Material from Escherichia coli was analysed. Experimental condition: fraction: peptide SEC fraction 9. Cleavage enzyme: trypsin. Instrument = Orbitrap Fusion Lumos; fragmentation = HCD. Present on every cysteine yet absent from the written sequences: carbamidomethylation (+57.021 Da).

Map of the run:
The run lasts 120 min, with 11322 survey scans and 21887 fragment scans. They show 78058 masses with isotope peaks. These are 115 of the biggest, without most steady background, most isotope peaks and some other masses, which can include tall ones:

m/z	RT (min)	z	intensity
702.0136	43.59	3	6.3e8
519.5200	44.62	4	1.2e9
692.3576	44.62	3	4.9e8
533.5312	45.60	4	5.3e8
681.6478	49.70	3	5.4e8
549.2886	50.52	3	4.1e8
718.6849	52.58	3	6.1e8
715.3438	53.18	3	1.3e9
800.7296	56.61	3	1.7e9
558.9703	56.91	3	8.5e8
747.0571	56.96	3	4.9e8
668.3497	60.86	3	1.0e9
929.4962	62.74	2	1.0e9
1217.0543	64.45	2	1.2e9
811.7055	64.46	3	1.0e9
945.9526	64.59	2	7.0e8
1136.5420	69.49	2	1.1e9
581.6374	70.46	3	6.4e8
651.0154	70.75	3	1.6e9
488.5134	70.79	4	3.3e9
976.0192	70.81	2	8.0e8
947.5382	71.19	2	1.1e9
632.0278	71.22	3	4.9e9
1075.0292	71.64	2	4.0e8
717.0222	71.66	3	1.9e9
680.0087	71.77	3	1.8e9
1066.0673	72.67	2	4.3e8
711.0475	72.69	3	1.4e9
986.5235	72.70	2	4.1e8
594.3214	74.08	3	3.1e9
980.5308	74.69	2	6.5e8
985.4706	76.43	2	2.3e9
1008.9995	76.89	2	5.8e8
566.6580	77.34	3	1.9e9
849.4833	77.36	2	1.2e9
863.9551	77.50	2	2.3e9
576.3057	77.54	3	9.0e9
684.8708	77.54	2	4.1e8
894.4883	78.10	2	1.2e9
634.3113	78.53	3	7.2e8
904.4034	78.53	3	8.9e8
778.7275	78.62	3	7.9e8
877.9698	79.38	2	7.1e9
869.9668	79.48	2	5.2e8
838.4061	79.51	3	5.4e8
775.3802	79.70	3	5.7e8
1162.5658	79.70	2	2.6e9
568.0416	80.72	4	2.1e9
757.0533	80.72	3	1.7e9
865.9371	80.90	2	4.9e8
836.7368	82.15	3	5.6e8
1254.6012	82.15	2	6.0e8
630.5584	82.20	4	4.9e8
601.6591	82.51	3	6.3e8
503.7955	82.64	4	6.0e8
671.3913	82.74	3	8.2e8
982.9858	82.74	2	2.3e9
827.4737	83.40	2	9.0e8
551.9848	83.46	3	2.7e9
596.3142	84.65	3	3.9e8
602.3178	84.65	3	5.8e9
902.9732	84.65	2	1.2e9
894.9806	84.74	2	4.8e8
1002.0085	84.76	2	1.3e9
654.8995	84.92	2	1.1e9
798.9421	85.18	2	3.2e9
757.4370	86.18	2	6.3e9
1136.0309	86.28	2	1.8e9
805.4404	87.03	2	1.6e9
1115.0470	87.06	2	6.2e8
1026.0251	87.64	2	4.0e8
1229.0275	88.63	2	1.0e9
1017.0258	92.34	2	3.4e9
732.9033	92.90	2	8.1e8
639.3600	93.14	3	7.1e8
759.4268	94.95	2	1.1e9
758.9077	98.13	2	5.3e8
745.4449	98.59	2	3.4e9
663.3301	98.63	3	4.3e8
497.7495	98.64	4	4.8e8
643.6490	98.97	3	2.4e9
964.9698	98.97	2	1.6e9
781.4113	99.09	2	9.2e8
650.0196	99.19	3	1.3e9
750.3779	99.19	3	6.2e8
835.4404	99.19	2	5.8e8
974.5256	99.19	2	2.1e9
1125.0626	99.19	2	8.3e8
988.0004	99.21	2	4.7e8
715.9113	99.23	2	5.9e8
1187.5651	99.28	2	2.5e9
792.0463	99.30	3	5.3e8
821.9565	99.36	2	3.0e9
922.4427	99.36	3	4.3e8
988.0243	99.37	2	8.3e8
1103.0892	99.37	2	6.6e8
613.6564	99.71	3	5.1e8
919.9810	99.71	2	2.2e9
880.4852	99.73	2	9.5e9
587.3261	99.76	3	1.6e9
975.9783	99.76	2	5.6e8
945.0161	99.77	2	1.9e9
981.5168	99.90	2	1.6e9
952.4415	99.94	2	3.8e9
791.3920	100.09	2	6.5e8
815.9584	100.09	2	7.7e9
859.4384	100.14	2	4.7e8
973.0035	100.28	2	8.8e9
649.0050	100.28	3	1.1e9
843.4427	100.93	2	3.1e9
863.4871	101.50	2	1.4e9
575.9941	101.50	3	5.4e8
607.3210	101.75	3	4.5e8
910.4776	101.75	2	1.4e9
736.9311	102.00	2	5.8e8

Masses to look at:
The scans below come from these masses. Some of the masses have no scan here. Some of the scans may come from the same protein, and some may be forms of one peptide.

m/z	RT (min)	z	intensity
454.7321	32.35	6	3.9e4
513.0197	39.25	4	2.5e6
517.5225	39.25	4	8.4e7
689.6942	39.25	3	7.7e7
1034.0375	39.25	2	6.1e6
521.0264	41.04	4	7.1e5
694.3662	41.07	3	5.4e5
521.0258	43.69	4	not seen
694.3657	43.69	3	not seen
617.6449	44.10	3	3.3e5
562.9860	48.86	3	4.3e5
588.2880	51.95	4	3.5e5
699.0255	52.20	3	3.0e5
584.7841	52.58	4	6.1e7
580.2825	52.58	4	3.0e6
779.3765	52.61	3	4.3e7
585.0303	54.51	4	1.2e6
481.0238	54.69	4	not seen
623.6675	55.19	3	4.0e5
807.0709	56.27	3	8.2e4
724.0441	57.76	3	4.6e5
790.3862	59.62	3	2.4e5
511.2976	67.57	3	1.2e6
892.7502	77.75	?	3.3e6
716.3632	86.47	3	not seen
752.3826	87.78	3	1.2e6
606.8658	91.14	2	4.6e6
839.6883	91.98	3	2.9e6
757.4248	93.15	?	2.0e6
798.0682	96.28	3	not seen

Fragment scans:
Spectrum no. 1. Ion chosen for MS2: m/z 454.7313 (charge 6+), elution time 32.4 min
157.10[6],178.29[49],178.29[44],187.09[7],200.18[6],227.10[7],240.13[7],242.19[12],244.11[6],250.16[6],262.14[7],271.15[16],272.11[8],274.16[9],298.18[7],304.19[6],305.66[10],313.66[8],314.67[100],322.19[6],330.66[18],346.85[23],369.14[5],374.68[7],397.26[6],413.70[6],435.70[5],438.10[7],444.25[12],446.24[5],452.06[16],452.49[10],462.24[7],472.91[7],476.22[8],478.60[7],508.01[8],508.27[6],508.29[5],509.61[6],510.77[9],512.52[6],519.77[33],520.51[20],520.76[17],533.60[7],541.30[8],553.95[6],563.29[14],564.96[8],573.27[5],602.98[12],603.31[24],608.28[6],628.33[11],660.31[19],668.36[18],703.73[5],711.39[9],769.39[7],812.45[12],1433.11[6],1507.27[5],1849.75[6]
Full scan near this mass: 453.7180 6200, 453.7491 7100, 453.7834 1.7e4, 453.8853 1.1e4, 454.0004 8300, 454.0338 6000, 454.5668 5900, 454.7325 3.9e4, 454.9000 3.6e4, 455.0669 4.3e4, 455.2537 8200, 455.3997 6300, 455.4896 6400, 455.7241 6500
Identified fragments: no assignments
Likeliest peptide: none found

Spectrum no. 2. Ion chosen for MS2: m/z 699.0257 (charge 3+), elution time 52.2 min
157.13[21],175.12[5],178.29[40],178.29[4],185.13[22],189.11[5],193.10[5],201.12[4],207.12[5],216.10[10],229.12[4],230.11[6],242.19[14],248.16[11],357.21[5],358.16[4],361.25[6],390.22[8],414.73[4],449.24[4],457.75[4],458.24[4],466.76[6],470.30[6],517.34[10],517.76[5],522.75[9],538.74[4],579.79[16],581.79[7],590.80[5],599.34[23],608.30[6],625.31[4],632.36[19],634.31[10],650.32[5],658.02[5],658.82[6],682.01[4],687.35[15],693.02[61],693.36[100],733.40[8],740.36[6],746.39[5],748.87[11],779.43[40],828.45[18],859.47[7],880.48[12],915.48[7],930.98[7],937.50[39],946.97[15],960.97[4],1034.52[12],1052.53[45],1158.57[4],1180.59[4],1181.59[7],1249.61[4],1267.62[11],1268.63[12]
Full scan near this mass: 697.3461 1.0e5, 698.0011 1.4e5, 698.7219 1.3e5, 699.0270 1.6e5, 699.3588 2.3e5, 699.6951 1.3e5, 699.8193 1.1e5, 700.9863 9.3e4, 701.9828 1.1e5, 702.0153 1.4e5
Identified fragments: 248.16 y2 +TK | 361.25 y3 +L | 517.34 y4 +K(fo) | 632.36 y5 +D | 779.43 y6 +F | 390.22 y6(2+) | 880.48 y7 +T | 937.50 y8 +G | 1052.53 y9 +D | 1180.59 y10 +Q | 590.80 y10(2+) | 1267.62 y11 +S | 634.31 y11(2+) | 748.87 y13(2+) +TQ | 242.19 b2 +LK | 357.21 b3 +D | 470.30 b4 +L | 599.34 b5 +E | 828.45 b7 +TQ | 414.73 b7(2+) | 915.48 b8 +S | 458.24 b8(2+) | 1158.57 b10 +QD | 579.79 b10(2+) | 608.30 b11(2+) +G | 658.82 b12(2+) +T | 1034.52 y9-18 | 517.76 y9-18(2+) | 581.79 y10-18(2+) | 1249.61 y11-18 | 625.31 y11-18(2+) | 740.36 y13-17(2+) | 449.24 b8-18(2+) | 693.02 prec-18(3+) | 693.36 prec-17(3+) | 201.12 internal DL-28 | 216.10 internal QS | 229.12 internal DL | 230.11 internal TQ | 358.16 internal DLE | 1268.63 y11 M+1
Likeliest peptide: LKDLETQSQDGTFDK(fo)LTK 90%

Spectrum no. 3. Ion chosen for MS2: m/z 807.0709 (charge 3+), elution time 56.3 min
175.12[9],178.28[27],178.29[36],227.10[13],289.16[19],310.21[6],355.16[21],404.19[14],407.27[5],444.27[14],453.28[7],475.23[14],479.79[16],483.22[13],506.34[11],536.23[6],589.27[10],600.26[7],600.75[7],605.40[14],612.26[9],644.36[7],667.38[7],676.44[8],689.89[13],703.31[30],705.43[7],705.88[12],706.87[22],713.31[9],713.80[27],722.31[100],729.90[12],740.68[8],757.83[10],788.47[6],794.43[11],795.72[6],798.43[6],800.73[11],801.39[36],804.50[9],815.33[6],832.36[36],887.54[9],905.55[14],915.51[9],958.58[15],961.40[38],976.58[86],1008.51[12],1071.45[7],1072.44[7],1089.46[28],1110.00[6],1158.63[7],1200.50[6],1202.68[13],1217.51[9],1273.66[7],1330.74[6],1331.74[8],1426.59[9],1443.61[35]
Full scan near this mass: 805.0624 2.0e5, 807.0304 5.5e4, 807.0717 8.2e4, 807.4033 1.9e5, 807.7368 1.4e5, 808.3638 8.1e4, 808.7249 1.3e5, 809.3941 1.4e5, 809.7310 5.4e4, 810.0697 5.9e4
Identified fragments: 175.12 y1 +R | 289.16 y2 +N | 404.19 y3 +D | 475.23 y4 +A | 589.27 y5 +N | 703.31 y6 +N | 832.36 y7 +E | 961.40 y8 +E | 1089.46 y9 +Q | 1217.51 y10 +Q | 1443.61 y12 +PE | 722.31 y12(2+) | 757.83 y13(2+) +A | 310.21 b3 +VPL | 407.27 b4 +P | 506.34 b5 +V | 605.40 b6 +V | 676.44 b7 +A | 804.50 b8 +Q | 905.55 b9 +T | 976.58 b10 +A | 1202.68 b12 +PE | 1330.74 b13 +Q | 815.33 y7-17 | 1071.45 y9-18 | 1072.44 y9-17 | 536.23 y9-18(2+) | 1200.50 y10-17 | 600.26 y10-18(2+) | 600.75 y10-17(2+) | 1426.59 y12-17 | 713.31 y12-18(2+) | 713.80 y12-17(2+) | 887.54 b9-18 | 958.58 b10-18 | 801.39 prec-17(3+) | 227.10 internal PE | 355.16 internal PEQ | 483.22 internal PEQQ | 612.26 internal PEQQE | 1331.74 b13 M+1
Likeliest peptide: VPLPVVAQTAPEQQEENNADNR 99%

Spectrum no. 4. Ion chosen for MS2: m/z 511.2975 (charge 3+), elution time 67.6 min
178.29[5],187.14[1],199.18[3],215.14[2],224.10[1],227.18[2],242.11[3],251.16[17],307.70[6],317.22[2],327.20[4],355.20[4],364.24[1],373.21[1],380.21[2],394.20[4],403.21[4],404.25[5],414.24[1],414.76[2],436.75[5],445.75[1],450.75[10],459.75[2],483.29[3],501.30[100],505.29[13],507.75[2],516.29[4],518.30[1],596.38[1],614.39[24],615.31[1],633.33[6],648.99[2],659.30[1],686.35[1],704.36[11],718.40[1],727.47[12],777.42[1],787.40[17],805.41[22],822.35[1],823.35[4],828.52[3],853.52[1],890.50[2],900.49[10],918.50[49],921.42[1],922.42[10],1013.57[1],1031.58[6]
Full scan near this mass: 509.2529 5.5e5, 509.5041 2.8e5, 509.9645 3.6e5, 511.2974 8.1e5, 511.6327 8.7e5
Identified fragments: 317.22 y3 +GLK | 404.25 y4 +S | 501.30 y5 +P | 251.16 y5(2+) | 614.39 y6 +I | 307.70 y6(2+) | 727.47 y7 +L | 364.24 y7(2+) | 828.52 y8 +T | 414.76 y8(2+) | 518.30 b4 | 633.33 b5 +D | 704.36 b6 +A | 805.41 b7 +T | 403.21 b7(2+) | 918.50 b8 +L | 459.75 b8(2+) | 1031.58 b9 +I | 516.29 b9(2+) | 483.29 y5-18 | 596.38 y6-18 | 686.35 b6-18 | 787.40 b7-18 | 394.20 b7-18(2+) | 900.49 b8-18 | 450.75 b8-18(2+) | 1013.57 b9-18 | 777.42 a7 | 890.50 a8 | 505.29 prec-18(3+) | 187.14 internal TL-28 | 199.18 internal LI-28 | 215.14 internal TL | 224.10 internal PSG-18 | 227.18 internal LI | 242.11 internal PSG | 355.20 internal IPSG
Likeliest peptide: KLFEDATLIPSGLK 99%

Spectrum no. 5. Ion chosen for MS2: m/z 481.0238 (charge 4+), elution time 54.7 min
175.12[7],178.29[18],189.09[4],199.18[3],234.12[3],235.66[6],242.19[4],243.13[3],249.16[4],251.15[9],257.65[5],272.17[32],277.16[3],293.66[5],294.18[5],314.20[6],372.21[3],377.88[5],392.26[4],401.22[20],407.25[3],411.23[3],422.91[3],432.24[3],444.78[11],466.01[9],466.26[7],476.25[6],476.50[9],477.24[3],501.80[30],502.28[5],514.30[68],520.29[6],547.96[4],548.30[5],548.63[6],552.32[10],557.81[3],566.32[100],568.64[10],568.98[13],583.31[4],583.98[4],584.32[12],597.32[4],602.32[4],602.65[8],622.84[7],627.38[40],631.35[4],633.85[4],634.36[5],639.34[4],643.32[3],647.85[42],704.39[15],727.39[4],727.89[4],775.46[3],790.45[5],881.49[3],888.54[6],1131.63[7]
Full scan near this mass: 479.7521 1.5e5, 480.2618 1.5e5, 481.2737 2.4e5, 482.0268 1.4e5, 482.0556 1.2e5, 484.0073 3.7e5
Identified fragments: 175.12 y1 +R | 272.17 y2 +P | 401.22 y3 +E | 514.30 y4 +I | 257.65 y4(2+) | 627.38 y5 +L | 314.20 y5(2+) | 790.45 y6 +Y | 251.15 b2 +IH | 407.25 b3 +R | 775.46 b7 | 888.54 b8 +L | 444.78 b8(2+) | 501.80 b9(2+) +N | 1131.63 b10 +E | 566.32 b10(2+) | 377.88 b10(3+) | 647.85 b11(2+) +Y | 432.24 b11(3+) | 704.39 b12(2+) +L | 557.81 b10-17(2+) | 639.34 b11-17(2+) | 243.13 internal IE | 249.16 internal YL-28 | 277.16 internal YL
Likeliest peptide: IHRPTIGLNEYLIEPR 99%

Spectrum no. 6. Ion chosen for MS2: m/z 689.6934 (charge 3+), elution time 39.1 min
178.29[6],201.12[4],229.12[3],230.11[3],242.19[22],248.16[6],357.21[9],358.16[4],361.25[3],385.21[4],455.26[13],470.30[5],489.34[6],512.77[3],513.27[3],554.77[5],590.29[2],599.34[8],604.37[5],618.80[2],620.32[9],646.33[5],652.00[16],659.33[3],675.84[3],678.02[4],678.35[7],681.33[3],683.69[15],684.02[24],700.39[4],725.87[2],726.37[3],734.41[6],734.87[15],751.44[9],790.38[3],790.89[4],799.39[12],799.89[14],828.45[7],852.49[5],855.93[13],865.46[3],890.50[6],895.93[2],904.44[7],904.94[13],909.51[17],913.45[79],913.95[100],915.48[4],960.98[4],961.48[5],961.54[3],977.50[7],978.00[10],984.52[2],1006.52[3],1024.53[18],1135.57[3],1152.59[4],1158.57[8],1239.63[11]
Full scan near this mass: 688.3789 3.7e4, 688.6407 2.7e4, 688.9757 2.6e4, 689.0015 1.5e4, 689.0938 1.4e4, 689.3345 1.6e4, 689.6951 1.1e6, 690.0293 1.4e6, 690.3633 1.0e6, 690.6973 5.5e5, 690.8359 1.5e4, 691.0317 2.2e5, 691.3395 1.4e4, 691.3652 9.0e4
Relative to scan 2, this peptide measures about 28.00 Da lighter. The peaks in common include scan 2's b3, b4, b5, b7, b8, b10, y2 and y3. Shifted by that mass: that scan's y4 to 489.34, y5 to 604.37, y6 to 751.44, y7 to 852.49, y8 to 909.51.
Identified fragments: 248.16 y2 +TK | 361.25 y3 +L | 489.34 y4 +K | 604.37 y5 +D | 751.44 y6 +F | 852.49 y7 +T | 909.51 y8 +G | 455.26 y8(2+) | 1024.53 y9 +D | 512.77 y9(2+) | 1152.59 y10 +Q | 1239.63 y11 +S | 620.32 y11(2+) | 734.87 y13(2+) +TQ | 799.39 y14(2+) +E | 855.93 y15(2+) +L | 913.45 y16(2+) +D | 977.50 y17(2+) +K | 652.00 y17(3+) | 242.19 b2 +LK | 357.21 b3 +D | 470.30 b4 +L | 599.34 b5 +E | 700.39 b6 +T | 828.45 b7 +Q | 915.48 b8 +S | 1158.57 b10 +QD | 960.98 b17(2+) | 734.41 y6-17 | 1006.52 y9-18 | 1135.57 y10-17 | 675.84 y12-17(2+) | 725.87 y13-18(2+) | 790.38 y14-18(2+) | 790.89 y14-17(2+) | 904.44 y16-18(2+) | 904.94 y16-17(2+) | 513.27 b9-18(2+) | 683.69 prec-18(3+) | 684.02 prec-17(3+) | 201.12 internal DL-28 | 229.12 internal DL | 230.11 internal TQ | 358.16 internal DLE | 726.37 y13-18(2+) M+1 | 799.89 y14(2+) M+1 | 913.95 y16(2+) M+1 | 961.48 b17(2+) M+1 | 978.00 y17(2+) M+1
Likeliest peptide: LKDLETQSQDGTFDKLTK 99%

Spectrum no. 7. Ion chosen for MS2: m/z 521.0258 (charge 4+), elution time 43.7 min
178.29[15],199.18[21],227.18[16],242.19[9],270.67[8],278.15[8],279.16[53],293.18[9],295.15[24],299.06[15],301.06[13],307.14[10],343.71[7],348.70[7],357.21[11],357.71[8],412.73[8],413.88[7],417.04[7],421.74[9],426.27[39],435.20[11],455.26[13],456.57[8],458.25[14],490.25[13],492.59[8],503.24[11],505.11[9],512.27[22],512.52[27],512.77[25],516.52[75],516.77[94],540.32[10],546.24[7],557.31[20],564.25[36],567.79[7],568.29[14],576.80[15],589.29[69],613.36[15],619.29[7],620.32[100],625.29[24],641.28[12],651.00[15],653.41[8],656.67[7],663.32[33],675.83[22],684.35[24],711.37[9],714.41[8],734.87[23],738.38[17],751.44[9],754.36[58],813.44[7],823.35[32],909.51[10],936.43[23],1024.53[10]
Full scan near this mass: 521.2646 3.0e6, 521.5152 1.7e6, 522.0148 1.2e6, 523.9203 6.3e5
Against scan 6, the neutral mass is about 14.02 Da heavier. The peaks in common include that scan's b3, y6, y8, y8(2+), y9, y9(2+), y11(2+) and y13(2+). Moved by the same mass, divided by the ion's charge: that scan's b5 to 613.36, b6 to 714.41, y17(3+) to 656.67.
Identified fragments: 751.44 y6 | 909.51 y8 +GT | 455.26 y8(2+) | 1024.53 y9 +D | 512.77 y9(2+) | 576.80 y10(2+) +Q | 620.32 y11(2+) +S | 413.88 y11(3+) | 684.35 y12(2+) +Q | 456.57 y12(3+) | 734.87 y13(2+) +T | 490.25 y13(3+) | 656.67 y17(3+) | 242.19 b2 +LK | 357.21 b3 +D | 613.36 b5 +LE(me) | 714.41 b6 +T | 357.71 b6(2+) | 421.74 b7(2+) +Q | 567.79 y10-18(2+) | 568.29 y10-17(2+) | 675.83 y12-17(2+) | 348.70 b6-18(2+) | 412.73 b7-18(2+) | 516.52 prec-18(4+) | 516.77 prec-17(4+)
Likeliest peptide: LKDLE(me)TQSQDGTFDKLTK 85%; alternatively something else 15%

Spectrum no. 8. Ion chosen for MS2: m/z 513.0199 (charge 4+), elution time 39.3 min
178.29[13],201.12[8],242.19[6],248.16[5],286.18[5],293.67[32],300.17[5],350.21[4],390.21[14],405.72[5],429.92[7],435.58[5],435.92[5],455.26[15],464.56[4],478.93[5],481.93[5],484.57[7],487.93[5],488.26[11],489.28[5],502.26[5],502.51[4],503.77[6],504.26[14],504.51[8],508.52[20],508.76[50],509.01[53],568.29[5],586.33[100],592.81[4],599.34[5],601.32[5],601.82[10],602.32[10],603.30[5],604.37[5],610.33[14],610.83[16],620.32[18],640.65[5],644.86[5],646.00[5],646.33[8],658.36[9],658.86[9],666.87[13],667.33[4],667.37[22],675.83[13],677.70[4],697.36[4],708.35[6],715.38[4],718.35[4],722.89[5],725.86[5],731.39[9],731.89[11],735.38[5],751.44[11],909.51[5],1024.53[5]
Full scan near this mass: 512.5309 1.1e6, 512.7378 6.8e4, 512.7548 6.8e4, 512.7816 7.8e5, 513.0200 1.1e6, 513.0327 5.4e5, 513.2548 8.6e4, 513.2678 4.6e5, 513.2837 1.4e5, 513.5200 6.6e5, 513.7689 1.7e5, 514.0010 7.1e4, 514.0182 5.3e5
Relative to scan 6, this peptide measures about 18.01 Da lighter. Recurring here: scan 6's b5, y2, y5, y6, y8, y8(2+), y9 and y11(2+). Shifted by that mass, divided by the ion's charge: that scan's y13(2+) to 725.86, y17(3+) to 646.00.
Identified fragments: 248.16 y2 +TK | 604.37 y5 +DKL | 751.44 y6 +F | 909.51 y8 +GT | 455.26 y8(2+) | 1024.53 y9 +D | 620.32 y11(2+) +SQ | 725.86 y13(2+) +T(-h2o)Q | 603.30 y16(3+) +DLE | 646.00 y17(3+) +K | 242.19 b2 +LK | 599.34 b5 +DLE | 300.17 b5(2+) | 405.72 b7(2+) +T(-h2o)Q | 503.77 y9-18(2+) | 568.29 y10-17(2+) | 675.83 y12-17(2+) | 504.26 b9-18(2+) | 508.52 prec-18(4+) | 508.76 prec-17(4+) | 509.01 prec-17(4+) M+1 | 646.33 y17(3+) M+1
Likeliest peptide: LKDLET(-h2o)QSQDGTFDKLTK 85%; alternatively something else 15%

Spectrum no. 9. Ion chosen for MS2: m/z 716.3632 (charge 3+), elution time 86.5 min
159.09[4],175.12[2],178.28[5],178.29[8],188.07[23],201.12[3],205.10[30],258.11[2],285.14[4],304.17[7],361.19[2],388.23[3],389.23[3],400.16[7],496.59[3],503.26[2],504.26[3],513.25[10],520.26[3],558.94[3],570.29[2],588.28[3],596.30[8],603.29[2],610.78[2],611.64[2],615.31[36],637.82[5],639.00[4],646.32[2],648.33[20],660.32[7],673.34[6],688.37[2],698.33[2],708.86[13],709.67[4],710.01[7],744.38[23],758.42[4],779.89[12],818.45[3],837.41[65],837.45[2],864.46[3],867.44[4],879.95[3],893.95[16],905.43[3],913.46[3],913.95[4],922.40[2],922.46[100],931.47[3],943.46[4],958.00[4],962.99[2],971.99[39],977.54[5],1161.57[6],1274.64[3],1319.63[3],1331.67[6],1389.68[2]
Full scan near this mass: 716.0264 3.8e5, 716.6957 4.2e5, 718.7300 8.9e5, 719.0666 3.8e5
Identified fragments: 205.10 y1 +W | 304.17 y2 +V | 361.19 y3 +G | 285.14 b2 +FH | 400.16 b3 +D | 513.25 b4 +I | 588.28 b11(2+) | 1274.64 b12 +V | 637.82 b12(2+) | 673.34 b13(2+) +A | 708.86 b14(2+) +A | 744.38 b15(2+) +A | 779.89 b16(2+) +A | 837.41 b17(2+) +D | 893.95 b18(2+) +L | 922.46 b19(2+) +G | 971.99 b20(2+) +V | 913.46 b19-18(2+) | 913.95 b19-17(2+) | 962.99 b20-18(2+) | 258.11 internal AAD | 159.09 Imm-W
Likeliest peptide: FHDIPNTAAHAVAAAADLGVW 99%

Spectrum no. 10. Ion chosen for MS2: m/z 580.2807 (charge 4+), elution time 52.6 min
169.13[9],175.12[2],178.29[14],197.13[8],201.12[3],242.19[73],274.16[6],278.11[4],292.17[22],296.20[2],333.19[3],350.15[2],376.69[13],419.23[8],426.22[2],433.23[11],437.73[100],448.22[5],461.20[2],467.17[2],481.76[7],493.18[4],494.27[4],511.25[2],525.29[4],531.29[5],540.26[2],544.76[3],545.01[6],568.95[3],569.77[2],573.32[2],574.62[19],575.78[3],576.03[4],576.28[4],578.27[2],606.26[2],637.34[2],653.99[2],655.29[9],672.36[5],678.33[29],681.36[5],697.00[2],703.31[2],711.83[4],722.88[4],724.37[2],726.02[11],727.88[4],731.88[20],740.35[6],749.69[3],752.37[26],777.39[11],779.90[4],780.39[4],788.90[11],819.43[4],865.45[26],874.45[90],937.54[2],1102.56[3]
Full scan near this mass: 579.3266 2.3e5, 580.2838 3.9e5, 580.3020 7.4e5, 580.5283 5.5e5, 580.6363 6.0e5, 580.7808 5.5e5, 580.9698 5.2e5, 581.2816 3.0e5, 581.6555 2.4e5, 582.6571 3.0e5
Identified fragments: no assignments
Likeliest peptide: not identified

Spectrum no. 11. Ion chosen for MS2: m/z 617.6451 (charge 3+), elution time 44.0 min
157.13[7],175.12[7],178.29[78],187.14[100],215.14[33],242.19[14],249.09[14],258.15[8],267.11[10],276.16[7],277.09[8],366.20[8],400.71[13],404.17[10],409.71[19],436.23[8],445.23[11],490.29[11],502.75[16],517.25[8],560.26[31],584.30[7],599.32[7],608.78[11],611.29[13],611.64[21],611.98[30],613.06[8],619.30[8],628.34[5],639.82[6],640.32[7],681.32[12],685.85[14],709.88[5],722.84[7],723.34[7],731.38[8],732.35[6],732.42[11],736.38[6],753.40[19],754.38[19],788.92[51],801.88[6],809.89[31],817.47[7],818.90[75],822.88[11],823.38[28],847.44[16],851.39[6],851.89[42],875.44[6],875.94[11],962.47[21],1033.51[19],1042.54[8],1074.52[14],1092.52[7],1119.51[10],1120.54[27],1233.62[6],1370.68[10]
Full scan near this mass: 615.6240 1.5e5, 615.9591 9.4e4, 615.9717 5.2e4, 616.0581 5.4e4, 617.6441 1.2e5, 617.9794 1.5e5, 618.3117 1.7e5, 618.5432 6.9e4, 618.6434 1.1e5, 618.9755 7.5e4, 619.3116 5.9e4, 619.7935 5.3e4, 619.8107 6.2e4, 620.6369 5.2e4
Identified fragments: 276.16 y2 +EK | 490.29 y4 +TL | 732.42 y6 +LE | 847.44 y7 +D | 962.47 y8 +D | 1033.51 y9 +A | 517.25 y9(2+) | 1120.54 y10 +S | 1233.62 y11 +L | 1370.68 y12 +H | 685.85 y12(2+) | 754.38 y13(2+) +H | 818.90 y14(2+) +E | 875.44 y15(2+) +I | 215.14 b2 +TI | 731.38 b6 | 366.20 b6(2+) | 409.71 b7(2+) +S | 445.23 b8(2+) +A | 502.75 b9(2+) +D | 1119.51 b10 +D | 560.26 b10(2+) | 681.32 b12(2+) +LE | 258.15 y2-18 | 809.89 y14-18(2+) | 400.71 b7-18(2+) | 436.23 b8-18(2+) | 722.84 b13-18(2+) | 187.14 a2 | 611.64 prec-18(3+) | 267.11 internal EH | 404.17 internal EHH | 611.98 prec-18(3+) M+1 | 723.34 b13-18(2+) M+1 | 875.94 y15(2+) M+1
Likeliest peptide: TIEHHLSADDLETLEK 99%

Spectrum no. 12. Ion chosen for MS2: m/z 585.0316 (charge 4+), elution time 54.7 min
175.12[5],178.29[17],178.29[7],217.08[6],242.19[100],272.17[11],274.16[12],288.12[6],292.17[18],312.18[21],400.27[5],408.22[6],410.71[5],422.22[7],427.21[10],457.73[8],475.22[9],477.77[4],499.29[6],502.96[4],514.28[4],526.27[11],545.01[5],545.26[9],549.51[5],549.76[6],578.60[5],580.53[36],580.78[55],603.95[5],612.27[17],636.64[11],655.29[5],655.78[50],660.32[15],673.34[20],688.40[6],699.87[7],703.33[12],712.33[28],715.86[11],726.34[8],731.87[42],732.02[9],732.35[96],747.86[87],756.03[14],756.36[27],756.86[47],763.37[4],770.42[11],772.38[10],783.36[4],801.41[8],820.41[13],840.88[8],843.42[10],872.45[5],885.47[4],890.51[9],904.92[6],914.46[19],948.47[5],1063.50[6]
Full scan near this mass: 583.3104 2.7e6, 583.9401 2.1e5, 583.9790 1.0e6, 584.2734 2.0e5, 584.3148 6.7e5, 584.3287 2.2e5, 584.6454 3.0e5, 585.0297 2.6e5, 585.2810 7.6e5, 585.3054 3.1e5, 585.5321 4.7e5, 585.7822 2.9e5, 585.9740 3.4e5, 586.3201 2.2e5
Identified fragments: 175.12 y1 +R | 312.18 y2 +H | 427.21 y3 +N(deam) | 526.27 y4 +V | 673.34 y5 +F | 820.41 y6 +F | 410.71 y6(2+) | 948.47 y7 +Q | 1063.50 y8 +D | 612.27 y9(2+) +C | 655.78 y10(2+) +S | 712.33 y11(2+) +L | 475.22 y11(3+) | 783.36 y13(2+) +AA | 840.88 y14(2+) +D | 904.92 y15(2+) +K | 636.64 y16(3+) +V | 660.32 y17(3+) +A | 703.33 y18(3+) +E | 732.35 y19(3+) +S | 549.51 y19(4+) | 756.03 y20(3+) +A | 772.38 b8 | 843.42 b9 +A | 422.22 b9(2+) | 914.46 b10 +A | 457.73 b10(2+) | 514.28 b11(2+) +L | 580.53 prec-18(4+) | 580.78 prec-17(4+) | 217.08 internal SE | 288.12 internal ASE | 549.76 y19(4+) M+1 | 756.36 y20(3+) M+1
Likeliest peptide: AASEAVKDAALSCDQFFVN(deam)HR 99%

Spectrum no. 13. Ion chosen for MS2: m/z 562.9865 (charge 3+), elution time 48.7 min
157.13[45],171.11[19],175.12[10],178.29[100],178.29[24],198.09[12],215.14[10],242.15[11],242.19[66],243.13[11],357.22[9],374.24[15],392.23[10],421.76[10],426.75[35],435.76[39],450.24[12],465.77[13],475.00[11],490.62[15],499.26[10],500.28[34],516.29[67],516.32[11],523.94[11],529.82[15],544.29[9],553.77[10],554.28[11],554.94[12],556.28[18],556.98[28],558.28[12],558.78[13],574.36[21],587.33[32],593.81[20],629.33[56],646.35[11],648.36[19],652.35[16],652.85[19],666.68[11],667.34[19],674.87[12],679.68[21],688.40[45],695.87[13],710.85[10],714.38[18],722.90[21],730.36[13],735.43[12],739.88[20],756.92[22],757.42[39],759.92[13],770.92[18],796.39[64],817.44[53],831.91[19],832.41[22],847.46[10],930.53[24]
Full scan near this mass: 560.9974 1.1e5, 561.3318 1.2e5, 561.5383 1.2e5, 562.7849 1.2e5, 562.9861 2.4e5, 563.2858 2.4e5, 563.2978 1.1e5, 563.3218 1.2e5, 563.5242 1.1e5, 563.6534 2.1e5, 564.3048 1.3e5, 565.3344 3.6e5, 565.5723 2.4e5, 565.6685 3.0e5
Identified fragments: 374.24 y4 | 574.36 y6 +SL | 688.40 y7 +N | 817.44 y8 +E | 930.53 y9 +L | 465.77 y9(2+) | 529.82 y10(2+) +K | 500.28 b4 | 629.33 b5 +E | 757.42 b6 +K | 435.76 b7(2+) +L | 714.38 b13(2+) | 770.92 b14(2+) +I | 242.19 y2-18 | 426.75 b7-18(2+) | 648.36 b11-18(2+) | 556.98 prec-18(3+)
Likeliest peptide: TRELEKLENSLGGIK 99%

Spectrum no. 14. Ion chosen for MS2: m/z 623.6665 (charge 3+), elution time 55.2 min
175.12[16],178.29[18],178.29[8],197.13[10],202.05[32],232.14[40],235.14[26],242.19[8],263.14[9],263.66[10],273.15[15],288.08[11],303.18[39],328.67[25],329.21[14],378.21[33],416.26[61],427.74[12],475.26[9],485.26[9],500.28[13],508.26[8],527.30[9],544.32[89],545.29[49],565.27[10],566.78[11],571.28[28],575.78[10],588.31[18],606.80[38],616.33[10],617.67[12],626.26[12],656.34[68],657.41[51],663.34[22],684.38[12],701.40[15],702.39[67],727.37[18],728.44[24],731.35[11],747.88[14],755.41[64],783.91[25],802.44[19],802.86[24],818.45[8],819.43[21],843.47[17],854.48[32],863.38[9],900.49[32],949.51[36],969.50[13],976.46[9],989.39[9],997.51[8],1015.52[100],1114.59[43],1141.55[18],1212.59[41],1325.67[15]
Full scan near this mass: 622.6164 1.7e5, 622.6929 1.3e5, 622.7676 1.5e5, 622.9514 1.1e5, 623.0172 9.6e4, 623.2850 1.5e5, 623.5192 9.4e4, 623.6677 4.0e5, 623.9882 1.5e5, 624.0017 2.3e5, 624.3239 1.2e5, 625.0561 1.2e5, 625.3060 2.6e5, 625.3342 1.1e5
Identified fragments: 175.12 y1 +R | 232.14 y2 +G | 303.18 y3 +A | 416.26 y4 +L | 544.32 y5 +Q | 657.41 y6 +L | 329.21 y6(2+) | 728.44 y7 +A | 843.47 y8 +D | 900.49 y9 +G | 1015.52 y10 +D | 508.26 y10(2+) | 1114.59 y11 +V | 656.34 b6 | 328.67 b6(2+) | 755.41 b7 +V | 378.21 b7(2+) | 854.48 b8 +V | 427.74 b8(2+) | 969.50 b9 +D | 485.26 b9(2+) | 1141.55 b11 +GD | 571.28 b11(2+) | 1212.59 b12 +A | 606.80 b12(2+) | 1325.67 b13 +L | 663.34 b13(2+) | 727.37 b14(2+) +Q | 783.91 b15(2+) +L | 819.43 b16(2+) +A | 527.30 y5-17 | 997.51 y10-18 | 617.67 prec-18(3+) | 288.08 internal DGD
Likeliest peptide: KADVNQVVDGDALQLAGR 99%

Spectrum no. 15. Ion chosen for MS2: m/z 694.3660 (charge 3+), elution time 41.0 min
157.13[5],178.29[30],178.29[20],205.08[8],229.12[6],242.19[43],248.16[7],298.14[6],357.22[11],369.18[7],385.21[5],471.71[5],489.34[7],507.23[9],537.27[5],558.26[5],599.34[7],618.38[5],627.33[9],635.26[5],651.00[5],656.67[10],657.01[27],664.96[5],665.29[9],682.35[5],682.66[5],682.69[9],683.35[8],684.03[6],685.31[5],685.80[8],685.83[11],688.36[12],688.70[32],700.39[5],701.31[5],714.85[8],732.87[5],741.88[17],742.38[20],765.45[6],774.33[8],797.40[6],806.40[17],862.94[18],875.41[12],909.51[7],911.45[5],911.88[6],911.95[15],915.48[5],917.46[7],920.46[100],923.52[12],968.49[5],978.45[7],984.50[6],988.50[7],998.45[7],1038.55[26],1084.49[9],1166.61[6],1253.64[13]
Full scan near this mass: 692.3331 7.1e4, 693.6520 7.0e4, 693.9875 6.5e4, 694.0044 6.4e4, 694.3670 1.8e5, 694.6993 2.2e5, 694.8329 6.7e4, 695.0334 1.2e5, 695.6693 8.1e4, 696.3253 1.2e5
Identified fragments: no assignments
Likeliest peptide: none found

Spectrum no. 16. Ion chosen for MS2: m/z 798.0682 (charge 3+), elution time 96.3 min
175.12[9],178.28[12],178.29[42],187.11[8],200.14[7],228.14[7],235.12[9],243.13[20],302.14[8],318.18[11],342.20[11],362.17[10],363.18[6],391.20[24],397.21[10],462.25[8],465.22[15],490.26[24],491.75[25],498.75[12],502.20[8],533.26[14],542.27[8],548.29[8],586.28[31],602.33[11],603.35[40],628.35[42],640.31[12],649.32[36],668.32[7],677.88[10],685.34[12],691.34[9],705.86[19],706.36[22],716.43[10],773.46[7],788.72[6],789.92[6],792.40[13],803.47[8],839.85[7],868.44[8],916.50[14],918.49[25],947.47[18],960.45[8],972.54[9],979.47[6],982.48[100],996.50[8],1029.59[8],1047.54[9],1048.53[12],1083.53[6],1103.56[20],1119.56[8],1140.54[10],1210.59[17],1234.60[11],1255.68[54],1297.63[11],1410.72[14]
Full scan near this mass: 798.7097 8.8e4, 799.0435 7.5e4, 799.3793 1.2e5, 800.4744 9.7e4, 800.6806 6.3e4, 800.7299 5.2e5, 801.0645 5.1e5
Identified fragments: 586.28 y4 | 982.48 y8 | 491.75 y8(2+) | 548.29 y9(2+) +I | 1210.59 y10 +D | 668.32 b6 | 868.44 b8 +SL | 996.50 b9 +Q | 498.75 b9(2+) | 1083.53 b10 +S | 542.27 b10(2+) | 1297.63 b12 +VD | 649.32 b12(2+) | 1410.72 b13 +I | 705.86 b13(2+) | 979.47 b9-17 | 533.26 b10-18(2+) | 640.31 b12-18(2+) | 302.14 internal SVD | 397.21 internal PLAD | 706.36 b13(2+) M+1
Likeliest peptide: QMGHTLSLQSVDIPLADPHFW 90%

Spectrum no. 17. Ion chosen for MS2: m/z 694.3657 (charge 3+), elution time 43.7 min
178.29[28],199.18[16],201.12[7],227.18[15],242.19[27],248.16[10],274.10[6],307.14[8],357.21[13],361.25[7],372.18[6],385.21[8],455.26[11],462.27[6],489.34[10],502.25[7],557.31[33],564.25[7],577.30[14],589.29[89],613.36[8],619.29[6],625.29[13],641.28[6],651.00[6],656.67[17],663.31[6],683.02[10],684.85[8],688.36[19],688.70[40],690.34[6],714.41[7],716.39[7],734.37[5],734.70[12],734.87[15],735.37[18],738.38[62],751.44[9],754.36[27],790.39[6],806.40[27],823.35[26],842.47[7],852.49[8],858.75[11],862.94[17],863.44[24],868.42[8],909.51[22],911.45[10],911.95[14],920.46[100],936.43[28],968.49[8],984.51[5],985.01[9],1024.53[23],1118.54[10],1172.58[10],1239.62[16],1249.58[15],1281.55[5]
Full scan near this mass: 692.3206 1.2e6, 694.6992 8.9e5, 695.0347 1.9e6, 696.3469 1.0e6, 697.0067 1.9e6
Same neutral mass as scan 7, in a different charge state and at about the same time. The peaks in common include that scan's b5, b6, y6, y8, y8(2+), y9, y13(2+) and y17(3+).
Identified fragments: 248.16 y2 +TK | 361.25 y3 +L | 489.34 y4 +K | 751.44 y6 +FD | 852.49 y7 +T | 909.51 y8 +G | 455.26 y8(2+) | 1024.53 y9 +D | 1239.62 y11 +SQ | 734.87 y13(2+) +TQ | 806.40 y14(2+) +E(me) | 862.94 y15(2+) +L | 920.46 y16(2+) +D | 984.51 y17(2+) +K | 656.67 y17(3+) | 242.19 b2 +LK | 357.21 b3 +D | 613.36 b5 +LE(me) | 714.41 b6 +T | 842.47 b7 +Q | 1172.58 b10 +SQD | 911.45 y16-18(2+) | 911.95 y16-17(2+) | 688.36 prec-18(3+) | 688.70 prec-17(3+) | 274.10 internal DGT | 372.18 internal DLE(me) | 735.37 y13(2+) M+1 | 863.44 y15(2+) M+1 | 985.01 y17(2+) M+1
Likeliest peptide: LKDLE(me)TQSQDGTFDKLTK 90%

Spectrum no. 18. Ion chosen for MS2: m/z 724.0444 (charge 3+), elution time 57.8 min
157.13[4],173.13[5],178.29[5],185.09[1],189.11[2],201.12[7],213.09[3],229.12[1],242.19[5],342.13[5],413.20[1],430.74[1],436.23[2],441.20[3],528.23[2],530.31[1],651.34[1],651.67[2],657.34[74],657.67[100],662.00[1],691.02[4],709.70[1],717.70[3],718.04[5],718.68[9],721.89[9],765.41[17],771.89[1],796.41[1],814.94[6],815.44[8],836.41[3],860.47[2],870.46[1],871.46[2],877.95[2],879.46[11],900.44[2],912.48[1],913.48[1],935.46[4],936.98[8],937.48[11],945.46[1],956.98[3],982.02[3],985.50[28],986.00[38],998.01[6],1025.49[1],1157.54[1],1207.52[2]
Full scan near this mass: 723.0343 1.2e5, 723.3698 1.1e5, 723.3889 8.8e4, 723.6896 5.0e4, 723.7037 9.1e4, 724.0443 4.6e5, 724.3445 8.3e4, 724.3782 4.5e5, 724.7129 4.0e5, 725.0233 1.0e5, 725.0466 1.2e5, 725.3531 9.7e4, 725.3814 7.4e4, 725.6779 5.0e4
Identified fragments: 860.47 y7 | 430.74 y7(2+) | 721.89 y13(2+) | 765.41 y14(2+) +S | 814.94 y15(2+) +V | 879.46 y16(2+) +E | 936.98 y17(2+) +D | 985.50 y18(2+) +P | 657.34 y18(3+) | 691.02 y19(3+) +T | 201.12 b2 +VT | 413.20 b4 +PD | 870.46 y16-18(2+) | 173.13 a2 | 718.04 prec-18(3+) | 342.13 internal PDE | 441.20 internal PDEV | 528.23 internal PDEVS | 657.67 y18(3+) M+1 | 815.44 y15(2+) M+1 | 937.48 y17(2+) M+1 | 986.00 y18(2+) M+1
Likeliest peptide: VTPDEVSPVTLGDNLTSNRR 90%

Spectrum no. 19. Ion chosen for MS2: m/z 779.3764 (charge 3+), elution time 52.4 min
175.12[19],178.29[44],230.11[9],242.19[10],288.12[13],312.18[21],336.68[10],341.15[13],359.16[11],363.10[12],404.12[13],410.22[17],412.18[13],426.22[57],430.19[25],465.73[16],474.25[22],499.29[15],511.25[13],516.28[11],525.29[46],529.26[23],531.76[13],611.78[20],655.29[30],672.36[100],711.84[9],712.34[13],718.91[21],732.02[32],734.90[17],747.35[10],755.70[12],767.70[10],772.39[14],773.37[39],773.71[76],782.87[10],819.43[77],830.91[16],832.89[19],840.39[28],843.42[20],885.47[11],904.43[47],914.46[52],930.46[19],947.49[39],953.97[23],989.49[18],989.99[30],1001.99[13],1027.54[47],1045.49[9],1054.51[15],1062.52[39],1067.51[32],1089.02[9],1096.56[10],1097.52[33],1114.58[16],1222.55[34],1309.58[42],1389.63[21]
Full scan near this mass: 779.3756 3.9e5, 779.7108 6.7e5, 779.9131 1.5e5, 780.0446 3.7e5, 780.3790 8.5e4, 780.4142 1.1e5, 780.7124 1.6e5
Compared with scan 12, this peptide measures about 0.99 Da lighter. The peaks in common include scan 12's b8, b9, b10, y1 and y2. Shifted by that mass, divided by the ion's charge: that scan's y3 to 426.22, y4 to 525.29, y5 to 672.36, y6 to 819.43, y6(2+) to 410.22.
Identified fragments: 175.12 y1 +R | 312.18 y2 +H | 426.22 y3 +N | 525.29 y4 +V | 672.36 y5 +F | 336.68 y5(2+) | 819.43 y6 +F | 410.22 y6(2+) | 947.49 y7 +Q | 474.25 y7(2+) | 1062.52 y8 +D | 531.76 y8(2+) | 1222.55 y9 +C | 611.78 y9(2+) | 1309.58 y10 +S | 655.29 y10(2+) | 711.84 y11(2+) +L | 747.35 y12(2+) +A | 782.87 y13(2+) +A | 840.39 y14(2+) +D | 904.43 y15(2+) +K | 953.97 y16(2+) +V | 989.49 y17(2+) +A | 1097.52 y19(2+) +SE | 732.02 y19(3+) | 755.70 y20(3+) +A | 230.11 b3 +AAS | 359.16 b4 +E | 430.19 b5 +A | 529.26 b6 +V | 772.39 b8 +KD | 843.42 b9 +A | 914.46 b10 +A | 1027.54 b11 +L | 1114.58 b12 +S | 1389.63 b14 +CD | 832.89 b16(2+) +QF | 930.46 y7-17 | 465.73 y7-17(2+) | 1045.49 y8-17 | 1089.02 y19-17(2+) | 341.15 b4-18 | 412.18 b5-18 | 511.25 b6-18 | 1096.56 b12-18 | 773.37 prec-18(3+) | 773.71 prec-17(3+) | 288.12 internal ASE | 363.10 internal SCD | 404.12 internal CDQ | 712.34 y11(2+) M+1 | 989.99 y17(2+) M+1
Likeliest peptide: AASEAVKDAALSCDQFFVNHR 99%

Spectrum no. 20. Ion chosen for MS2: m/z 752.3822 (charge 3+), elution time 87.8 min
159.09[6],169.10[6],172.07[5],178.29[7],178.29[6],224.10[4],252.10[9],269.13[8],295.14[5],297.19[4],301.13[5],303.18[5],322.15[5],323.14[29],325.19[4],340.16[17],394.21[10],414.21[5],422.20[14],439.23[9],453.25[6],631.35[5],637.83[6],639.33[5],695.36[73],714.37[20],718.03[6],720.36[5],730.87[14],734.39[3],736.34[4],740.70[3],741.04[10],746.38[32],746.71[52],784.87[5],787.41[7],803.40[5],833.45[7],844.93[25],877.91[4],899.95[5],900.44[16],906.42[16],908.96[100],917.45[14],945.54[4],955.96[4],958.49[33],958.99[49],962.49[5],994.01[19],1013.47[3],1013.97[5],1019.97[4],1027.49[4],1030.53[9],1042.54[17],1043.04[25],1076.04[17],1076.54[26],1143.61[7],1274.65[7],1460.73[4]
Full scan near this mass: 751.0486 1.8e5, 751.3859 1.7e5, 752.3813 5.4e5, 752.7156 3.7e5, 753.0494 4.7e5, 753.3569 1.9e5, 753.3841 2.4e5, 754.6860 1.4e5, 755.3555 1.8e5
Identified fragments: 303.18 y2 +QR | 631.35 y5 +KAE | 746.38 y6 +D | 803.40 y7 +G | 917.45 y8 +N | 1030.53 y9 +L | 1143.61 y10 +L | 1274.65 y11 +M | 637.83 y11(2+) | 1460.73 y12 +W | 730.87 y12(2+) | 787.41 y13(2+) +L | 844.93 y14(2+) +D | 908.96 y15(2+) +Q | 958.49 y16(2+) +V | 994.01 y17(2+) +A | 1042.54 y18(2+) +P | 695.36 y18(3+) | 714.37 y19(3+) +G | 172.07 b2 +NG | 269.13 b3 +P | 340.16 b4 +A | 439.23 b5 +V | 414.21 y3-18 | 899.95 y15-18(2+) | 900.44 y15-17(2+) | 252.10 b3-17 | 322.15 b4-18 | 323.14 b4-17 | 422.20 b5-17 | 746.71 prec-17(3+) | 169.10 internal PA | 325.19 internal GPAV | 159.09 Imm-W | 958.99 y16(2+) M+1 | 1043.04 y18(2+) M+1
Likeliest peptide: NGPAVQDLWMLLNGDKAEQR 99%

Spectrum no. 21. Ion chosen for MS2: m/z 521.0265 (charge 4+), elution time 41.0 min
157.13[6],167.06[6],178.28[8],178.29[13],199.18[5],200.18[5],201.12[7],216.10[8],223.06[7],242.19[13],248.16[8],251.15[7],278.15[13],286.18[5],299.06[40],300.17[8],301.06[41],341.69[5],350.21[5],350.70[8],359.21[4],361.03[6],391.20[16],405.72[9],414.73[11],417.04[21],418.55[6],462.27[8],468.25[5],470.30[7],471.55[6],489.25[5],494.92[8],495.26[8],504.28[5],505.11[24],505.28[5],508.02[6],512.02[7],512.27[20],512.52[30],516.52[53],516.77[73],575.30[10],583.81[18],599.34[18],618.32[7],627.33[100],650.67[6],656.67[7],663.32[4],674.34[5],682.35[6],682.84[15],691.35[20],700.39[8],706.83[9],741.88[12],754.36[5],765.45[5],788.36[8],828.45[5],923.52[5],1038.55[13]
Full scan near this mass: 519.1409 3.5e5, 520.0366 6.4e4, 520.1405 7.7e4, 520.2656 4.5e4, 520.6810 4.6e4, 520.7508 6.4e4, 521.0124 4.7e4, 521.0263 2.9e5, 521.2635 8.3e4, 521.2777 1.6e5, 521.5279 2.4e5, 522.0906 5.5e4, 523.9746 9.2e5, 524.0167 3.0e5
Identified fragments: no assignments
Likeliest peptide: unassigned

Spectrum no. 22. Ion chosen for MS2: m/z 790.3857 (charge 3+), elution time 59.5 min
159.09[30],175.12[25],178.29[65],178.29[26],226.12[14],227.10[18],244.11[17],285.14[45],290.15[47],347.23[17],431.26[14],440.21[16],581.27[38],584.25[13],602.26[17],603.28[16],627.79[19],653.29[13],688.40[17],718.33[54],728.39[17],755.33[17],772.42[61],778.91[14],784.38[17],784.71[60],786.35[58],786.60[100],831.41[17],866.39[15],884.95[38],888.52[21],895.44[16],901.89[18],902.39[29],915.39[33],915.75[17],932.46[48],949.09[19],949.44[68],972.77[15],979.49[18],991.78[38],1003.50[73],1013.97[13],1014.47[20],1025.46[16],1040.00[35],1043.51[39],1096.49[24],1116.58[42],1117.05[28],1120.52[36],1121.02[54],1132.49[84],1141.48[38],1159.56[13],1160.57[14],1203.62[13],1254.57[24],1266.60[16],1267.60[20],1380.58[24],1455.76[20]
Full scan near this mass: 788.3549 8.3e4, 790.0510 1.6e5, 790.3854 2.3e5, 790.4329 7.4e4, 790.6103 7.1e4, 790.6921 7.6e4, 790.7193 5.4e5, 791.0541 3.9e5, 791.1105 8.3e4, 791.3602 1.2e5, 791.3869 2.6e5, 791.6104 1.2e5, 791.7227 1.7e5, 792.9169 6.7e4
Identified fragments: 175.12 y1 +R | 290.15 y2 +D | 653.29 y5 +FTD | 1025.46 y8 +EDK | 1096.49 y9 +A | 1266.60 y11 +GL | 949.44 y16(2+) | 1013.97 y17(2+) +E | 1120.52 y19(2+) +NV | 1159.56 b10 | 1040.00 b18(2+) | 226.12 b2-17 | 784.38 prec-17(3+) | 784.71 prec-17(3+) M+1 | 1014.47 y17(2+) M+1 | 1121.02 y19(2+) M+1 | 1160.57 b10 M+1 | 1267.60 y11 M+1
Likeliest peptide: KNVEPYEELGLAEDKFTDDR at M+1 99%

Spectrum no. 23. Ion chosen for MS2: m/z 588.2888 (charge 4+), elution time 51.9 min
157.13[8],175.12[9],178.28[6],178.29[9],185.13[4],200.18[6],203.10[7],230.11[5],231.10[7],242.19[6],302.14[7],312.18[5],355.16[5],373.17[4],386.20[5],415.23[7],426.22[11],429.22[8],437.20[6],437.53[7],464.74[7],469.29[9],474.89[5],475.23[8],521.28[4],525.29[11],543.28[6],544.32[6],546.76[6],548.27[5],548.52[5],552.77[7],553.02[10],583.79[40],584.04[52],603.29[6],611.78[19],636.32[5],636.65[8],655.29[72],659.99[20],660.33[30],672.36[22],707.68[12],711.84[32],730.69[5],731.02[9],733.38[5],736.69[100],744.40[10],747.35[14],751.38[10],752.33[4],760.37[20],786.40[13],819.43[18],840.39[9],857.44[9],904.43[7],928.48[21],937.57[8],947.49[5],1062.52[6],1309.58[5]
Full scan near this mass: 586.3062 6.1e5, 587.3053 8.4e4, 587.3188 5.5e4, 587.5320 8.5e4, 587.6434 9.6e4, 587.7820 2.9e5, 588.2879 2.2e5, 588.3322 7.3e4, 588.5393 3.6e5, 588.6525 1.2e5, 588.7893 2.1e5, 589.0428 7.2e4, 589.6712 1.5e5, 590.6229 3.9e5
Relative to scan 19, the neutral mass is about 14.02 Da heavier. The peaks in common include scan 19's y8, y9(2+), y10, y10(2+), y11(2+), y12(2+), y14(2+) and y15(2+). Moved by the same mass: scan 19's b4 to 373.17, b6 to 543.28, b8 to 786.40, b9 to 857.44, b10 to 928.48.
Identified fragments: 175.12 y1 +R | 312.18 y2 +H | 426.22 y3 +N | 525.29 y4 +V | 672.36 y5 +F | 819.43 y6 +F | 947.49 y7 +Q | 1062.52 y8 +D | 611.78 y9(2+) +C | 1309.58 y10 +S | 655.29 y10(2+) | 437.20 y10(3+) | 711.84 y11(2+) +L | 474.89 y11(3+) | 747.35 y12(2+) +A | 840.39 y14(2+) +DA | 904.43 y15(2+) +K | 603.29 y15(3+) | 636.32 y16(3+) +V | 659.99 y17(3+) +A | 707.68 y18(3+) +E(me) | 736.69 y19(3+) +S | 552.77 y19(4+) | 760.37 y20(3+) +A | 230.11 b3 +AAS | 373.17 b4 +E(me) | 543.28 b6 +AV | 786.40 b8 +KD | 857.44 b9 +A | 429.22 b9(2+) | 928.48 b10 +A | 464.74 b10(2+) | 521.28 b11(2+) +L | 355.16 b4-18 | 583.79 prec-18(4+) | 584.04 prec-17(4+) | 157.13 internal AL-28 | 185.13 internal AL | 203.10 internal SE(me)-28 | 231.10 internal SE(me) | 302.14 internal ASE(me) | 386.20 internal KDAA | 437.53 y10(3+) M+1 | 475.23 y11(3+) M+1 | 553.02 y19(4+) M+1 | 636.65 y16(3+) M+1 | 660.33 y17(3+) M+1
Likeliest peptide: AASE(me)AVKDAALSCDQFFVNHR 90%

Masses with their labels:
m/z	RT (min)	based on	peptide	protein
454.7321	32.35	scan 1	no label	-
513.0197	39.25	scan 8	LKDLET(-h2o)QSQDGTFDKLTK	rpsB
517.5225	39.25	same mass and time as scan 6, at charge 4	LKDLETQSQDGTFDKLTK	rpsB
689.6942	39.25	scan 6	LKDLETQSQDGTFDKLTK	rpsB
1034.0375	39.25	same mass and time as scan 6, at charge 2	LKDLETQSQDGTFDKLTK	rpsB
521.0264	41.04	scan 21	no label	-
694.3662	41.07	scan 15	no label	-
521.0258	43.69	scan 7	LKDLE(me)TQSQDGTFDKLTK	rpsB
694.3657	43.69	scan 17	LKDLE(me)TQSQDGTFDKLTK	rpsB
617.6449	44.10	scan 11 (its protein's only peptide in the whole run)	TIEHHLSADDLETLEK	rraB (rests on one peptide)
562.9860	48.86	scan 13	TRELEKLENSLGGIK	rpsB
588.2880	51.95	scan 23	AASE(me)AVKDAALSCDQFFVNHR	rpsB
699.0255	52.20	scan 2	LKDLETQSQDGTFDK(fo)LTK	rpsB
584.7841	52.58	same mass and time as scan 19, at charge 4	AASEAVKDAALSCDQFFVNHR	rpsB
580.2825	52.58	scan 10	no label	-
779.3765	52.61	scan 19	AASEAVKDAALSCDQFFVNHR	rpsB
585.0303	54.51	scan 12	AASEAVKDAALSCDQFFVN(deam)HR	rpsB
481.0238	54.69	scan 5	IHRPTIGLNEYLIEPR	srkA
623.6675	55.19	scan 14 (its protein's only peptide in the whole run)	KADVNQVVDGDALQLAGR	truD (rests on one peptide)
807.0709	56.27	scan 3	VPLPVVAQTAPEQQEENNADNR	rne
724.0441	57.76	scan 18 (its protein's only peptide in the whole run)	VTPDEVSPVTLGDNLTSNRR	kduI (rests on one peptide)
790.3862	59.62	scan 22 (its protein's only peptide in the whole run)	KNVEPYEELGLAEDKFTDDR at M+1	arsC (rests on one peptide)
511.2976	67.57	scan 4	KLFEDATLIPSGLK	srkA
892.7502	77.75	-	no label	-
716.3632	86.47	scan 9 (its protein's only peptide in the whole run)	FHDIPNTAAHAVAAAADLGVW	pyrF (rests on one peptide)
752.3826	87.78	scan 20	NGPAVQDLWMLLNGDKAEQR	srkA
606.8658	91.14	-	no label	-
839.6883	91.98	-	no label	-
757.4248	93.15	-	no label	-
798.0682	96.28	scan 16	QMGHTLSLQSVDIPLADPHFW	gudD

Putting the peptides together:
- Scans 2, 6, 7, 8, 12, 13, 17, 19 and 23: 3 peptides of Small ribosomal subunit protein uS2 (rpsB, P0A7V2). These scans cover residues 75-95, 114-131 and 138-152 of its 241 residues.
- Scans 4, 5 and 20: 3 peptides of Stress response kinase A (srkA, P0C0K3). These scans cover residues 142-171 and 223-242 of its 328 residues.